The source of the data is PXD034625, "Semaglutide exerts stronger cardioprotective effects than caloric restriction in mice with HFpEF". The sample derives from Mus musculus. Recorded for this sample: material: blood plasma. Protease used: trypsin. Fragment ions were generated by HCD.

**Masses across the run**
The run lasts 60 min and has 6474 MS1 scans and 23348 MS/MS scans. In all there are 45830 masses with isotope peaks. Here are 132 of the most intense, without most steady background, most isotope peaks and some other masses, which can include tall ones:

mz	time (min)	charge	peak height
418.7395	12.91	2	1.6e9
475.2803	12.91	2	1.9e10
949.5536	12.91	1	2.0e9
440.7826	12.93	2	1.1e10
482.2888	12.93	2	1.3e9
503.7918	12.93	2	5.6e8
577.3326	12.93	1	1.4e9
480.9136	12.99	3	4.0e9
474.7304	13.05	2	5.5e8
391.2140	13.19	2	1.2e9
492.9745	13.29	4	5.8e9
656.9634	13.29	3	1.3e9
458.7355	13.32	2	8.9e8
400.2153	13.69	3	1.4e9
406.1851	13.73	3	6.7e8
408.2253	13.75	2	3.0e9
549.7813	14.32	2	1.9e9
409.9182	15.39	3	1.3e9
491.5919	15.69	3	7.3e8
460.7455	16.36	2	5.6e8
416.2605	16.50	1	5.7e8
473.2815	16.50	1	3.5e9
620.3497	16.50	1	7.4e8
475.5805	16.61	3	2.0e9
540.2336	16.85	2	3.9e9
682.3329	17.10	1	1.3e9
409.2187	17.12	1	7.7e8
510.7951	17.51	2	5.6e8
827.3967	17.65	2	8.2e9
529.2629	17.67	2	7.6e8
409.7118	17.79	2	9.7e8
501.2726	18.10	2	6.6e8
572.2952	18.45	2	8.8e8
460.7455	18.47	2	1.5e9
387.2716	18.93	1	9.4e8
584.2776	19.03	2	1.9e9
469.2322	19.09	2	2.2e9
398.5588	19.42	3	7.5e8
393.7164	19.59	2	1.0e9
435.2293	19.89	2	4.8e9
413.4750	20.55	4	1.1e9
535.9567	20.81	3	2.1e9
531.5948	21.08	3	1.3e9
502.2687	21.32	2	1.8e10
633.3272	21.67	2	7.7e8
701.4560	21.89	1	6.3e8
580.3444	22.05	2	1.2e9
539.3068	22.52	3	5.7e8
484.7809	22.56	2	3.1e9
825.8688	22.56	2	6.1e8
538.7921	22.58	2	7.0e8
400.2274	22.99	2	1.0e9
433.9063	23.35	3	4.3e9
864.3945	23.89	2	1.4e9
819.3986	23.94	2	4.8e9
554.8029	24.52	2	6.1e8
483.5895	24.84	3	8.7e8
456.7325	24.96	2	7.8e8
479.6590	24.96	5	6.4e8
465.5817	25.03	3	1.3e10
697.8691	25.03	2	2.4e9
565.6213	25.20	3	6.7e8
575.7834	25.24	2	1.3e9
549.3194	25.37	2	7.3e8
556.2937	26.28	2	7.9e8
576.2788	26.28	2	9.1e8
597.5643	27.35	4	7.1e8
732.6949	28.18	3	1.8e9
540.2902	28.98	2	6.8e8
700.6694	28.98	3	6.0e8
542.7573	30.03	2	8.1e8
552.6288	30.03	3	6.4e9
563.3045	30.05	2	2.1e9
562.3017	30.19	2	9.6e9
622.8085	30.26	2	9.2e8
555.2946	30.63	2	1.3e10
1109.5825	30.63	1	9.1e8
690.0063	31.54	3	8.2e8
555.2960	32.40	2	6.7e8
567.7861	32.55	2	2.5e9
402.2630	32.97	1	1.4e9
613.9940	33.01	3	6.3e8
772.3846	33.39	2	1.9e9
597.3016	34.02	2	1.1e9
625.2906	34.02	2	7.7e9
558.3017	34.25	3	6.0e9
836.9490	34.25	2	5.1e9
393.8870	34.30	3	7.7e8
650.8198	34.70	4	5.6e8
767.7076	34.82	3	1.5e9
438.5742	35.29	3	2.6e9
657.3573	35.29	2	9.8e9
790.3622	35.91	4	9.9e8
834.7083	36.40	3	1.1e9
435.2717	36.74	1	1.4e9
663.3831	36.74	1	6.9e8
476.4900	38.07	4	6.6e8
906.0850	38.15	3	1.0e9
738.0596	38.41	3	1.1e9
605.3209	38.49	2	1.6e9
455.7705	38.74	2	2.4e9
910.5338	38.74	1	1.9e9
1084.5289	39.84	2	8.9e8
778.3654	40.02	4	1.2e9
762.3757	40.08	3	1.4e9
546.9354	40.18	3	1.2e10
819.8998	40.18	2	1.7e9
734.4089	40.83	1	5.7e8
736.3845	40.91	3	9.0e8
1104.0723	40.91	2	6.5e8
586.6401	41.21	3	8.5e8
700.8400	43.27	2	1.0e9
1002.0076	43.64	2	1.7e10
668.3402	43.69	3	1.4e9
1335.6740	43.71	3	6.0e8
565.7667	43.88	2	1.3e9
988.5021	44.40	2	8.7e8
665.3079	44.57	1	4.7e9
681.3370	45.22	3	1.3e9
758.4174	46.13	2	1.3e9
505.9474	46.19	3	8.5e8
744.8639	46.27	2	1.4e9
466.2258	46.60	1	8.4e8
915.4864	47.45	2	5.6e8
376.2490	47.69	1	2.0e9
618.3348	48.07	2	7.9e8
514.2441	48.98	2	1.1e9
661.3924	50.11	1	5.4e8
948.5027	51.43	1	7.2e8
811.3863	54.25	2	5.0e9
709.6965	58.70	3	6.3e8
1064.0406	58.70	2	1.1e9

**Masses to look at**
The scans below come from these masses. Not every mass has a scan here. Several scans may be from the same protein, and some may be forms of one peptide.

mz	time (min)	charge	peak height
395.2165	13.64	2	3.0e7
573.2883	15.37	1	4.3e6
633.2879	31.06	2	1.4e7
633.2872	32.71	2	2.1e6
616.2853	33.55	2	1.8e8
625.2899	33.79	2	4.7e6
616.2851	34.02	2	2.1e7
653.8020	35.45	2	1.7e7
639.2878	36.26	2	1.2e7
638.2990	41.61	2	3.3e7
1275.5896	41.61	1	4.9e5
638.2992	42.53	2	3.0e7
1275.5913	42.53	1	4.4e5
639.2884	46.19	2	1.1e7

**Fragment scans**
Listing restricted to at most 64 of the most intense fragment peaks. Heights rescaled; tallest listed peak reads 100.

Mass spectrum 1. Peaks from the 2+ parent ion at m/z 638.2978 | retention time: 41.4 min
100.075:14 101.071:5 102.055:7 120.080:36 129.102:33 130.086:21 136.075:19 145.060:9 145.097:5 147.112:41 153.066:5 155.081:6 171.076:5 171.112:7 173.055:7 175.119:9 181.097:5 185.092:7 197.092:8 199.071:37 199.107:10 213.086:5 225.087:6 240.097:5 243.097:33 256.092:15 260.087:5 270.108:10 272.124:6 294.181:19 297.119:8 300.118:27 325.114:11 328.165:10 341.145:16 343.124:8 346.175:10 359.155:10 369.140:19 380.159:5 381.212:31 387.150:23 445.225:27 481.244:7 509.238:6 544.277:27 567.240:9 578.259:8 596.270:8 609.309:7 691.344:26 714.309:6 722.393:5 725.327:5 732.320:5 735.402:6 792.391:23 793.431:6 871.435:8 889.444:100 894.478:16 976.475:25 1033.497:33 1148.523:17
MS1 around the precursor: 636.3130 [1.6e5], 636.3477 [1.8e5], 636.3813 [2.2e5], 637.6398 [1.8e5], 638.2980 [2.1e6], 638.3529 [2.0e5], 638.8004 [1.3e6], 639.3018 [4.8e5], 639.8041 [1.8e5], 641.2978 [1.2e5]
Explained peaks: y1+ +K = 147.112, y2+ +F = 294.181, y3+ +S = 381.212, y4+ +Y = 544.277, y5+ +F = 691.344, y5++ = 346.175, y6+ +T = 792.391, y7+ +P = 889.444, y7++ = 445.225, y8+ +S = 976.475, y9+ +G = 1033.497, y10+ +D = 1148.523, b2+ +[+26.0157]-TD = 243.097, b3+ +G = 300.118, b4+ +S = 387.150, b7+ +PTF = 732.320, y1-H2O+ = 129.102, y1-NH3+ = 130.086, y7-H2O+ = 871.435, b2-H2O+ = 225.087, b4-H2O+ = 369.140, b6-H2O+ = 567.240, b7-H2O+ = 714.309, a1+ = 100.075, a3+ = 272.124, a4+ = 359.155, int(GS) = 145.060, int(PT-CO) = 171.112, int(DG) = 173.055, int(PT-H2O) = 181.097, int(SP) = 185.092, int(PT) = 199.107, int(DGS) = 260.087, int(PTFY) = 509.238, int(PTFYS) = 596.270, imm. F = 120.080, imm. Y = 136.075
Proposed sequence: [+26.0157]-TDGSPTFYSFK (prob. 90%)
Protein: Kininogen-1 (Kng1, O08677)

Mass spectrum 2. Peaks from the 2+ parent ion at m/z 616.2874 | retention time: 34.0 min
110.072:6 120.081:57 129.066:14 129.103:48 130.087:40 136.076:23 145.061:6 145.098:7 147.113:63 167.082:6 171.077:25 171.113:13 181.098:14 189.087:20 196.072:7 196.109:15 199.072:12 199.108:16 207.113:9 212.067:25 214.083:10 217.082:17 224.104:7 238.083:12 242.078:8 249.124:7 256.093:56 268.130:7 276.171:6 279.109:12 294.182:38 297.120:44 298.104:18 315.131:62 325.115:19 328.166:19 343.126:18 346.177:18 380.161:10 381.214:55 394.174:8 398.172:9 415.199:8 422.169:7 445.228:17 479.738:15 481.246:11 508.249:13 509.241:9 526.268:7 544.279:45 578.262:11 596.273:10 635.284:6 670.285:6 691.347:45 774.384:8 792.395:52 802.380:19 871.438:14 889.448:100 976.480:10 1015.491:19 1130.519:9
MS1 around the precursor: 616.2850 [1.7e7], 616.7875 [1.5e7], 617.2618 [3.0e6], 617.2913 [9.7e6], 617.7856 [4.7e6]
Explained peaks: y1+ +K = 147.113, y2+ +F = 294.182, y3+ +S = 381.214, y4+ +Y = 544.279, y5+ +F = 691.347, y5++ = 346.177, y6+ +T = 792.395, y7+ +P = 889.448, y7++ = 445.228, y8++ +S[-18.0106] = 479.738, y9+ +G = 1015.491, y9++ = 508.249, y10+ +D = 1130.519, b2+ +TD = 217.082, b4+ +GS[-18.0106] = 343.126, y1-H2O+ = 129.103, y1-NH3+ = 130.087, y2-H2O+ = 276.171, y4-H2O+ = 526.268, y6-H2O+ = 774.384, y7-H2O+ = 871.438, b2-H2O+ = 199.072, b3-H2O+ = 256.093, b4-H2O+ = 325.115, b5-H2O+ = 422.169, b7-H2O+ = 670.285, a2+ = 189.087, a4+ = 315.131, int(S[-18.0106]P) = 167.082, int(PT-CO) = 171.113, int(PT-H2O) = 181.098, int(PT) = 199.108, int(GS[-18.0106]P) = 224.104, int(DGS[-18.0106]) = 242.078, int(TF) = 249.124, int(S[-18.0106]PT) = 268.130, int(FYS-H2O) = 380.161, int(FYS) = 398.172, int(S[-18.0106]PTF) = 415.199, int(PTFY) = 509.241, int(PTFYS) = 596.273, imm. F = 120.081, imm. Y = 136.076
Proposed sequence: TDGS[-18.0106]PTFYSFK (prob. 25%); alternatively TD[-18.0106]GSPTFYSFK (prob. 15%)
Localization is not certain.
Protein: Kininogen-1 (Kng1, O08677), if the peptide is right

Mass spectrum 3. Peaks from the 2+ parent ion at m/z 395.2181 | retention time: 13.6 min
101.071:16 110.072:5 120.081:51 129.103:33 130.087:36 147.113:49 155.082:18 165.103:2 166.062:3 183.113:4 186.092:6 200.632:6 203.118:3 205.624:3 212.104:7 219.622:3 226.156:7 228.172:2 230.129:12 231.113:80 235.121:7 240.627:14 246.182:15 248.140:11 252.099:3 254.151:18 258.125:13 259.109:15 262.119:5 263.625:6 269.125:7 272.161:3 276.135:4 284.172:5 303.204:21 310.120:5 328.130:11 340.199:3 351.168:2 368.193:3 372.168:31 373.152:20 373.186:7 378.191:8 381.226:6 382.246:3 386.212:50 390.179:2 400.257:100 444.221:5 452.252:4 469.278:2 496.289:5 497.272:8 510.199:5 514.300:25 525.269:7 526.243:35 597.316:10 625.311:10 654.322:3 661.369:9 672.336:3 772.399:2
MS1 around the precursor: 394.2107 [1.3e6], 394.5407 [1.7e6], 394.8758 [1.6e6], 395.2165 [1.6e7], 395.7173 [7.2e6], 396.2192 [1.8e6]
Explained peaks: y1+ +K = 147.113, y2+ +V = 246.182, y3+ +G = 303.204, y4+ +P = 400.257, y4++ = 200.632, y5+ +N = 514.300, y6+ +F = 661.369, b2+ +QF = 276.135, b3+ +N = 390.179, y1-H2O+ = 129.103, y1-NH3+ = 130.087, y2-H2O+ = 228.172, y4-H2O+ = 382.246, y5-NH3+ = 497.272, b2-H2O+ = 258.125, b2-NH3+ = 259.109, b3-H2O+ = 372.168, b3-NH3+ = 373.152, b5-H2O+ = 526.243, b6-H2O+ = 625.311, a1+ = 101.071, a2+ = 248.140, parent-H2O++ = 386.212, int(PG) = 155.082, int(NP) = 212.104, int(PGV) = 254.151, int(FN) = 262.119, int(NPG) = 269.125, int(NPGV) = 368.193, imm. F = 120.081
Proposed sequence: QFNPGVK (prob. 99%)
Protein: Kininogen-1 (Kng1, O08677)

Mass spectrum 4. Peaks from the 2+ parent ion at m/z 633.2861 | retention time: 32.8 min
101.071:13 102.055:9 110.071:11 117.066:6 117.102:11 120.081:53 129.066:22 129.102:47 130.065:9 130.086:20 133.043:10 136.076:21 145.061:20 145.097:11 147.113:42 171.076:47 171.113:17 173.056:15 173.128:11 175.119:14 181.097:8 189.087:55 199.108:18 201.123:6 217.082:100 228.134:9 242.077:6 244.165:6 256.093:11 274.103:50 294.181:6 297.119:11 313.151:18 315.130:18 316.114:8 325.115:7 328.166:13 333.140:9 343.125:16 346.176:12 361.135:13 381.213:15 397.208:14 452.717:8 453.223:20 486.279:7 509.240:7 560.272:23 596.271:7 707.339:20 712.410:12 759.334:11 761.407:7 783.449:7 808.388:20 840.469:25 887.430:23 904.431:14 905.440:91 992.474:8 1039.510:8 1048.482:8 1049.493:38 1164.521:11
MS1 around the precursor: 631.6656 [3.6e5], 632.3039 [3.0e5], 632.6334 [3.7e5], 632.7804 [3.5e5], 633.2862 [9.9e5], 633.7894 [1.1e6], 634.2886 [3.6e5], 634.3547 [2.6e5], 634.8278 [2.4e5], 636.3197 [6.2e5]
Explained peaks: -
Proposed sequence: unassigned

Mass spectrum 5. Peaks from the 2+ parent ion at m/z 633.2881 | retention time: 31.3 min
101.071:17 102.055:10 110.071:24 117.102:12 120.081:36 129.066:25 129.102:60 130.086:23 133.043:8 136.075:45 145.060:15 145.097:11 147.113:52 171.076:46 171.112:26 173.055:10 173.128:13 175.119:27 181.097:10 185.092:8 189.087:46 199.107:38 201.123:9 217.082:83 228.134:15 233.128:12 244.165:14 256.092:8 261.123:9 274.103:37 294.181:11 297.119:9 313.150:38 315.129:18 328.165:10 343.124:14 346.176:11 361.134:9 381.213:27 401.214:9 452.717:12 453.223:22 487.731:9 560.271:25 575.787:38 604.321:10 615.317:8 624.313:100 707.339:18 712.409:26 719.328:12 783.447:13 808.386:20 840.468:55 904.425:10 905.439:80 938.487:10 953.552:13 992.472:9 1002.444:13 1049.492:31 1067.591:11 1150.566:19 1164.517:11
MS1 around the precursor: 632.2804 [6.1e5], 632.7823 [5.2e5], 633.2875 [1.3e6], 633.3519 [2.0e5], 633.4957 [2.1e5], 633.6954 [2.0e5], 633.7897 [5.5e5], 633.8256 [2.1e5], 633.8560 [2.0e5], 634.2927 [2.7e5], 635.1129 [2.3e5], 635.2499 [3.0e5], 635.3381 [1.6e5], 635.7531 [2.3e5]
Explained peaks: -
Proposed sequence: unidentified

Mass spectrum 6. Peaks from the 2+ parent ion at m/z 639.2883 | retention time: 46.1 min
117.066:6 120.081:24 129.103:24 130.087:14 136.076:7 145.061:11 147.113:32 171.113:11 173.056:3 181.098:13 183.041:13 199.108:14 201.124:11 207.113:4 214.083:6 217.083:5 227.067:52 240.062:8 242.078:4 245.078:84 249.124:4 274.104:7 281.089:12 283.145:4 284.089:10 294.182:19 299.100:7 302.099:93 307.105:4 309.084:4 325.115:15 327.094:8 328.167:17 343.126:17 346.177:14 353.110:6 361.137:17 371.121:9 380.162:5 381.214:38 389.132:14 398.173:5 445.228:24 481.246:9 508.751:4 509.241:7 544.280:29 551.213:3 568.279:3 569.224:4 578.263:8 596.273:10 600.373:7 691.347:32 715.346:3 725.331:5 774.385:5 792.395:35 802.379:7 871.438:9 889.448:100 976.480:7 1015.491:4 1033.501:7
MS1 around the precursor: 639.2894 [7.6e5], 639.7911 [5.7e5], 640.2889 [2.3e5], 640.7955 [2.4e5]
Relative to scan 1, the neutral mass is about 1.98 Da heavier. The peaks in common include that scan's y4+, y5+, y5++, y6+, y7+, y7++, y8+ and y9+. Shifted by that mass: scan 1's b2+ to 245.078, b3+ to 302.099, b4+ to 389.132.
Explained peaks: y1+ +K = 147.113, y2+ +F = 294.182, y3+ +S = 381.214, y4+ +Y = 544.280, y5+ +F = 691.347, y5++ = 346.177, y6+ +T = 792.395, y7+ +P = 889.448, y7++ = 445.228, y8+ +S = 976.480, y9+ +G = 1033.501, b2+ +[+27.9949]-TD = 245.078, b3+ +G = 302.099, b4+ +S = 389.132, y1-H2O+ = 129.103, y1-NH3+ = 130.087, y6-H2O+ = 774.385, y7-H2O+ = 871.438, y9-H2O+ = 1015.491, b2-H2O+ = 227.067, b3-H2O+ = 284.089, b4-H2O+ = 371.121, b6-H2O+ = 569.224, a2+ = 217.083, a3+ = 274.104, a4+ = 361.137, int(GS-CO) = 117.066, int(GS) = 145.061, int(PT-CO) = 171.113, int(DG) = 173.056, int(PT-H2O) = 181.098, int(PT) = 199.108, int(TF) = 249.124, int(FYS-H2O) = 380.162, int(FYS) = 398.173, int(PTFY) = 509.241, int(PTFYS) = 596.273, imm. F = 120.081, imm. Y = 136.076
Proposed sequence: [+27.9949]-TDGSPTFYSFK (prob. 85%); alternatively T[+27.9949]DGSPTFYSFK (prob. 5%)
Localization is not certain.
Protein: Kininogen-1 (Kng1, O08677)

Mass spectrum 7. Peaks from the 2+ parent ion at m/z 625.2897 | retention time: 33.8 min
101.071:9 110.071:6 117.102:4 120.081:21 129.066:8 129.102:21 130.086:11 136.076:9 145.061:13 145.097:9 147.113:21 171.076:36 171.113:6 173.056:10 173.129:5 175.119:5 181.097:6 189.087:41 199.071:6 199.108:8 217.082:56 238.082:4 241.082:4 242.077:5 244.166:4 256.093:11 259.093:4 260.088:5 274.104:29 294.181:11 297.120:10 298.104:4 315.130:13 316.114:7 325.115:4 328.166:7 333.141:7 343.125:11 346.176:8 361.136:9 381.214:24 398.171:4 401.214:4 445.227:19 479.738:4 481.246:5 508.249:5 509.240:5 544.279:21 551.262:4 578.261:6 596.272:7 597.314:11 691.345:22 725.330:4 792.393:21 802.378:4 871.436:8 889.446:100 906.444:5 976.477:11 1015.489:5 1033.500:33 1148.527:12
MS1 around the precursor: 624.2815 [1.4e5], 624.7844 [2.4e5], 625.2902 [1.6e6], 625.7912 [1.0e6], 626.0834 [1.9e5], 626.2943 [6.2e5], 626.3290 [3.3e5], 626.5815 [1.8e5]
Against scan 1, this peptide measures about 26.02 Da lighter. The peaks in common include that scan's y5+, y5++, y6+, y7+, y7++, y8+, y9+ and y10+. Moved by the same mass: that scan's b2+ to 217.082, b3+ to 274.104, b4+ to 361.136.
Explained peaks: y1+ +K = 147.113, y2+ +F = 294.181, y3+ +S = 381.214, y4+ +Y = 544.279, y5+ +F = 691.345, y5++ = 346.176, y6+ +T = 792.393, y7+ +P = 889.446, y7++ = 445.227, y8+ +S = 976.477, y9+ +G = 1033.500, y10+ +D = 1148.527, b2+ +TD = 217.082, b3+ +G = 274.104, b4+ +S = 361.136, y1-H2O+ = 129.102, y1-NH3+ = 130.086, y7-H2O+ = 871.436, y8-H2O++ = 479.738, y9-H2O+ = 1015.489, y9-H2O++ = 508.249, b2-H2O+ = 199.071, b3-H2O+ = 256.093, b4-H2O+ = 343.125, a2+ = 189.087, a4+ = 333.141, int(GS) = 145.061, int(PT-CO) = 171.113, int(DG) = 173.056, int(PT-H2O) = 181.097, int(PT) = 199.108, int(DGS-H2O) = 242.077, int(DGS) = 260.088, int(FYS) = 398.171, int(PTFY) = 509.240, int(PTFYS) = 596.272, imm. F = 120.081, imm. Y = 136.076
Proposed sequence: TDGSPTFYSFK (prob. 99%)
Protein: Kininogen-1 (Kng1, O08677)

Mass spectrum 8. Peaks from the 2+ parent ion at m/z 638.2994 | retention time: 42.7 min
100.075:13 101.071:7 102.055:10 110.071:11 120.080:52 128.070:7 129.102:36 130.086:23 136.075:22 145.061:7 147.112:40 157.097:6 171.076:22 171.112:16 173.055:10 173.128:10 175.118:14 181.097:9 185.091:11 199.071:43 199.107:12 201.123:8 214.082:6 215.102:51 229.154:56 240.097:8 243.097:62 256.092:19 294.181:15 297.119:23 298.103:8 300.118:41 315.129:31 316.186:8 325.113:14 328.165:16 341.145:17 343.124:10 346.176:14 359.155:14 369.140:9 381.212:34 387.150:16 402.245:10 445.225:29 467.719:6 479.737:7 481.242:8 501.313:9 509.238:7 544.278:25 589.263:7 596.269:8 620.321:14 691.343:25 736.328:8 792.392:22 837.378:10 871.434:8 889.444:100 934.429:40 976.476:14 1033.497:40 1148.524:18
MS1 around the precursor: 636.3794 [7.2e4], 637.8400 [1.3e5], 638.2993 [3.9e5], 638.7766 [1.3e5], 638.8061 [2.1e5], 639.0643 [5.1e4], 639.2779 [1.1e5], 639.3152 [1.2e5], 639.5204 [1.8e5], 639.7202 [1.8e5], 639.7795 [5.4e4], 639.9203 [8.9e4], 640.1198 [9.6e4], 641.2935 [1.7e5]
Same precursor as scan 1. Shared peaks include scan 1's y5+, y5++, y6+, y7+, y7++, y8+, y9+ and y10+.
Explained peaks: y1+ +K = 147.112, y2+ +F = 294.181, y3+ +S = 381.212, y4+ +Y = 544.278, y5+ +F = 691.343, y5++ = 346.176, y6+ +T = 792.392, y7+ +P = 889.444, y7++ = 445.225, y8+ +S = 976.476, y9+ +G = 1033.497, y10+ +D = 1148.524, b1+ +[+26.0157]-T = 128.070, b2+ +D = 243.097, b3+ +G = 300.118, b4+ +S = 387.150, y1-H2O+ = 129.102, y1-NH3+ = 130.086, y7-H2O+ = 871.434, y8-H2O++ = 479.737, b4-H2O+ = 369.140, a1+ = 100.075, a2+ = 215.102, a4+ = 359.155, int(GS) = 145.061, int(SP-CO) = 157.097, int(PT-CO) = 171.112, int(DG) = 173.055, int(PT-H2O) = 181.097, int(SP) = 185.091, int(PT) = 199.107, int(PTFY) = 509.238, int(PTFYS) = 596.269, imm. F = 120.080, imm. Y = 136.075
Proposed sequence: [+26.0157]-TDGSPTFYSFK (prob. 85%)
Protein: Kininogen-1 (Kng1, O08677)

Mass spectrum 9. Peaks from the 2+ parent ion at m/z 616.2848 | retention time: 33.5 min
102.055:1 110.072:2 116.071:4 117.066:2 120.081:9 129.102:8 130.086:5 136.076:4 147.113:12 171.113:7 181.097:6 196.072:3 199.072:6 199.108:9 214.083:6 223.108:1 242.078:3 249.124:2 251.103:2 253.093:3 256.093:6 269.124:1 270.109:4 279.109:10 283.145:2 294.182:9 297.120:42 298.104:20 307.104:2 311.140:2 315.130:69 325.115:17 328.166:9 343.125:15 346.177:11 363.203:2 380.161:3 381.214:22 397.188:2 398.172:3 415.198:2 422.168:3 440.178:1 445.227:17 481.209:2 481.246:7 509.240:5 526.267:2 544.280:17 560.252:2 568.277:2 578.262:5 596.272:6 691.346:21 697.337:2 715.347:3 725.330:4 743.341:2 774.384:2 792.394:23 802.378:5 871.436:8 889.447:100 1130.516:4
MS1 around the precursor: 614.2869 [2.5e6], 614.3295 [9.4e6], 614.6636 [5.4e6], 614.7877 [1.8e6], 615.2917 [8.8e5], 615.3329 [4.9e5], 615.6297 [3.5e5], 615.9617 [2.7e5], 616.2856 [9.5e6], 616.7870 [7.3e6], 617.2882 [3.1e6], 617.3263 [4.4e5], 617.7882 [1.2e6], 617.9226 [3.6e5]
Compared with scan 7, this peptide measures about 18.01 Da lighter. The peaks in common include scan 7's y2+, y3+, y4+, y5+, y5++, y6+, y7+ and y7++. Moved by the same mass: that scan's b2+ to 199.072, b3+ to 256.093, b4+ to 343.125, y10+ to 1130.516.
Explained peaks: y1+ +K = 147.113, y2+ +F = 294.182, y3+ +S = 381.214, y4+ +Y = 544.280, y5+ +F = 691.346, y5++ = 346.177, y6+ +T = 792.394, y7+ +P = 889.447, y7++ = 445.227, y10+ +D[-18.0106]GS = 1130.516, b2+ +TD[-18.0106] = 199.072, b3+ +G = 256.093, b4+ +S = 343.125, b5+ +P = 440.178, y1-H2O+ = 129.102, y1-NH3+ = 130.086, y3-H2O+ = 363.203, y4-H2O+ = 526.267, y6-H2O+ = 774.384, y7-H2O+ = 871.436, b4-H2O+ = 325.115, b5-H2O+ = 422.168, a4+ = 315.130, int(PT-CO) = 171.113, int(PT-H2O) = 181.097, int(PT) = 199.108, int(YS-CO) = 223.108, int(D[-18.0106]GS) = 242.078, int(TF) = 249.124, int(YS) = 251.103, int(FY-CO) = 283.145, int(FY) = 311.140, int(FYS-H2O) = 380.161, int(FYS) = 398.172, int(PTFY) = 509.240, int(PTFYS) = 596.272, int(PTFYSF) = 743.341, imm. F = 120.081, imm. Y = 136.076
Proposed sequence: TD[-18.0106]GSPTFYSFK (prob. 80%)
Protein: Kininogen-1 (Kng1, O08677), if the peptide is right

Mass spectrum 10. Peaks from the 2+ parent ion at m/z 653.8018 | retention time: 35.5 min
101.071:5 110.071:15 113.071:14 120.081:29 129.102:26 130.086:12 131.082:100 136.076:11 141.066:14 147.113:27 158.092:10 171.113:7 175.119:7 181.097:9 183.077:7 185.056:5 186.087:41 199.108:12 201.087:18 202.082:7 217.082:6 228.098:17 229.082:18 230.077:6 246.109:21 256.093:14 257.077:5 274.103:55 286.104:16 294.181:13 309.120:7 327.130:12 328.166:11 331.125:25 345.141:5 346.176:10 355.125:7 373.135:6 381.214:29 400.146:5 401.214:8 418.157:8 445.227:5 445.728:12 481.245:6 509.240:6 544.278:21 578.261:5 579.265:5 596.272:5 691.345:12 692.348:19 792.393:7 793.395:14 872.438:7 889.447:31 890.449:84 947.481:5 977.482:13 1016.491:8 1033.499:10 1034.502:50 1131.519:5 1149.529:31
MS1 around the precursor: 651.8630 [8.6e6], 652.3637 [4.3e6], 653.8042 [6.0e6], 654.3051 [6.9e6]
Against scan 7, this peptide measures about 57.02 Da heavier. The peaks in common include that scan's y3+, y4+, y5+, y5++, y6+, y7+, y7++ and y9+. Shifted by that mass: scan 7's b2+ to 274.103, b3+ to 331.125, b4+ to 418.157.
Explained peaks: y1+ +K = 147.113, y2+ +F = 294.181, y3+ +S = 381.214, y4+ +Y = 544.278, y5+ +F = 691.345, y5++ = 346.176, y6+ +T = 792.393, y7+ +P = 889.447, y7++ = 445.227, y9+ +GS = 1033.499, b2+ +[+57.0215]-TD = 274.103, b3+ +G = 331.125, b4+ +S = 418.157, y1-H2O+ = 129.102, y1-NH3+ = 130.086, b2-H2O+ = 256.093, b4-H2O+ = 400.146, a1+ = 131.082, a2+ = 246.109, int(PT-CO) = 171.113, int(PT-H2O) = 181.097, int(PT) = 199.108, int(PTFY) = 509.240, int(PTFYS) = 596.272, imm. F = 120.081, imm. Y = 136.076
Proposed sequence: [+57.0215]-TDGSPTFYSFK (prob. 65%)
Protein: Kininogen-1 (Kng1, O08677), if the peptide is right

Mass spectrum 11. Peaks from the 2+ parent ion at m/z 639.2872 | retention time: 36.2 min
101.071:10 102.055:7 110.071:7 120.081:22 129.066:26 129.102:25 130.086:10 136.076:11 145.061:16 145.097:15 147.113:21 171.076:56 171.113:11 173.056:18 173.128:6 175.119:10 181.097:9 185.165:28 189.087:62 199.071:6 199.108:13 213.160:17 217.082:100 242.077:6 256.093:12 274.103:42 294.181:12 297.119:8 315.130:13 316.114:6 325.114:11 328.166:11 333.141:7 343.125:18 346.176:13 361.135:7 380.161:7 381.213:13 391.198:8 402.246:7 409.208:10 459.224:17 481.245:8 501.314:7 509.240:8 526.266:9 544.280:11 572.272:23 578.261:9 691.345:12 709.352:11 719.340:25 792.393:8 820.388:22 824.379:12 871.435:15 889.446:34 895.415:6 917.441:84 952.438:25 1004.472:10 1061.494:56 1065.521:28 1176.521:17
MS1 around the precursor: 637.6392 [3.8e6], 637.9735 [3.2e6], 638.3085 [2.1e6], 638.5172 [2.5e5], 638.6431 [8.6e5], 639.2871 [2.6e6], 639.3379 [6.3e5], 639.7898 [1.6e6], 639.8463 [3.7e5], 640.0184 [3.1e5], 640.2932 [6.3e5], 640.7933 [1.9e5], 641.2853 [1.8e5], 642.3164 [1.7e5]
Compared with scan 7, this peptide measures about 27.99 Da heavier. Recurring here: scan 7's b2+, b3+, b4+, y1+ and y2+. Shifted by that mass: that scan's y3+ to 409.208, y4+ to 572.272, y5+ to 719.340, y6+ to 820.388, y7+ to 917.441.
Explained peaks: y1+ +K = 147.113, y2+ +F = 294.181, y3+ +S[+27.9949] = 409.208, y4+ +Y = 572.272, y5+ +F = 719.340, y6+ +T = 820.388, y7+ +P = 917.441, y7++ = 459.224, y8+ +S = 1004.472, y9+ +G = 1061.494, y10+ +D = 1176.521, b2+ +TD = 217.082, b3+ +G = 274.103, b4+ +S = 361.135, y1-H2O+ = 129.102, y1-NH3+ = 130.086, y3-H2O+ = 391.198, b2-H2O+ = 199.071, b3-H2O+ = 256.093, b4-H2O+ = 343.125, a2+ = 189.087, a4+ = 333.141, int(GS) = 145.061, int(PT-CO) = 171.113, int(DG) = 173.056, int(PT-H2O) = 181.097, int(PT) = 199.108, int(PTF-H2O) = 328.166, int(PTF) = 346.176, int(PTFY) = 509.240, imm. F = 120.081, imm. Y = 136.076
Proposed sequence: TDGSPTFYS[+27.9949]FK (prob. 80%); alternatively TDGSPT[+27.9949]FYSFK (prob. 5%)
Localization is not certain.
Protein: Kininogen-1 (Kng1, O08677)

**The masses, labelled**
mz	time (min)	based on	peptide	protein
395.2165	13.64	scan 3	QFNPGVK	Kng1
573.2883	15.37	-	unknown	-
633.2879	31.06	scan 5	unknown	-
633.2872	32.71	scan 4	unknown	-
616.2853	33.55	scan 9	TD[-18.0106]GSPTFYSFK (uncertain)	Kng1, if the peptide is right
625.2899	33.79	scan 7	TDGSPTFYSFK	Kng1
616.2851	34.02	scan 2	TDGS[-18.0106]PTFYSFK (only a guess)	Kng1, if the peptide is right
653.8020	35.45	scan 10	[+57.0215]-TDGSPTFYSFK (uncertain)	Kng1, if the peptide is right
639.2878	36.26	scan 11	TDGSPTFYS[+27.9949]FK (site uncertain)	Kng1
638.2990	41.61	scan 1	[+26.0157]-TDGSPTFYSFK	Kng1
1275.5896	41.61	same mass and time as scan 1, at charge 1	[+26.0157]-TDGSPTFYSFK	Kng1
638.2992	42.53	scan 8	[+26.0157]-TDGSPTFYSFK	Kng1
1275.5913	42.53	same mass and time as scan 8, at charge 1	[+26.0157]-TDGSPTFYSFK	Kng1
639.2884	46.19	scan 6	[+27.9949]-TDGSPTFYSFK (site uncertain)	Kng1

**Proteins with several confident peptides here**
- Scans 1, 3, 6, 7, 8 and 11: 2 peptides of Kininogen-1 (Kng1, O08677). These scans cover residues 43-49 and 65-75 of its 661 residues. Scans 2, 9 and 10 may belong here too.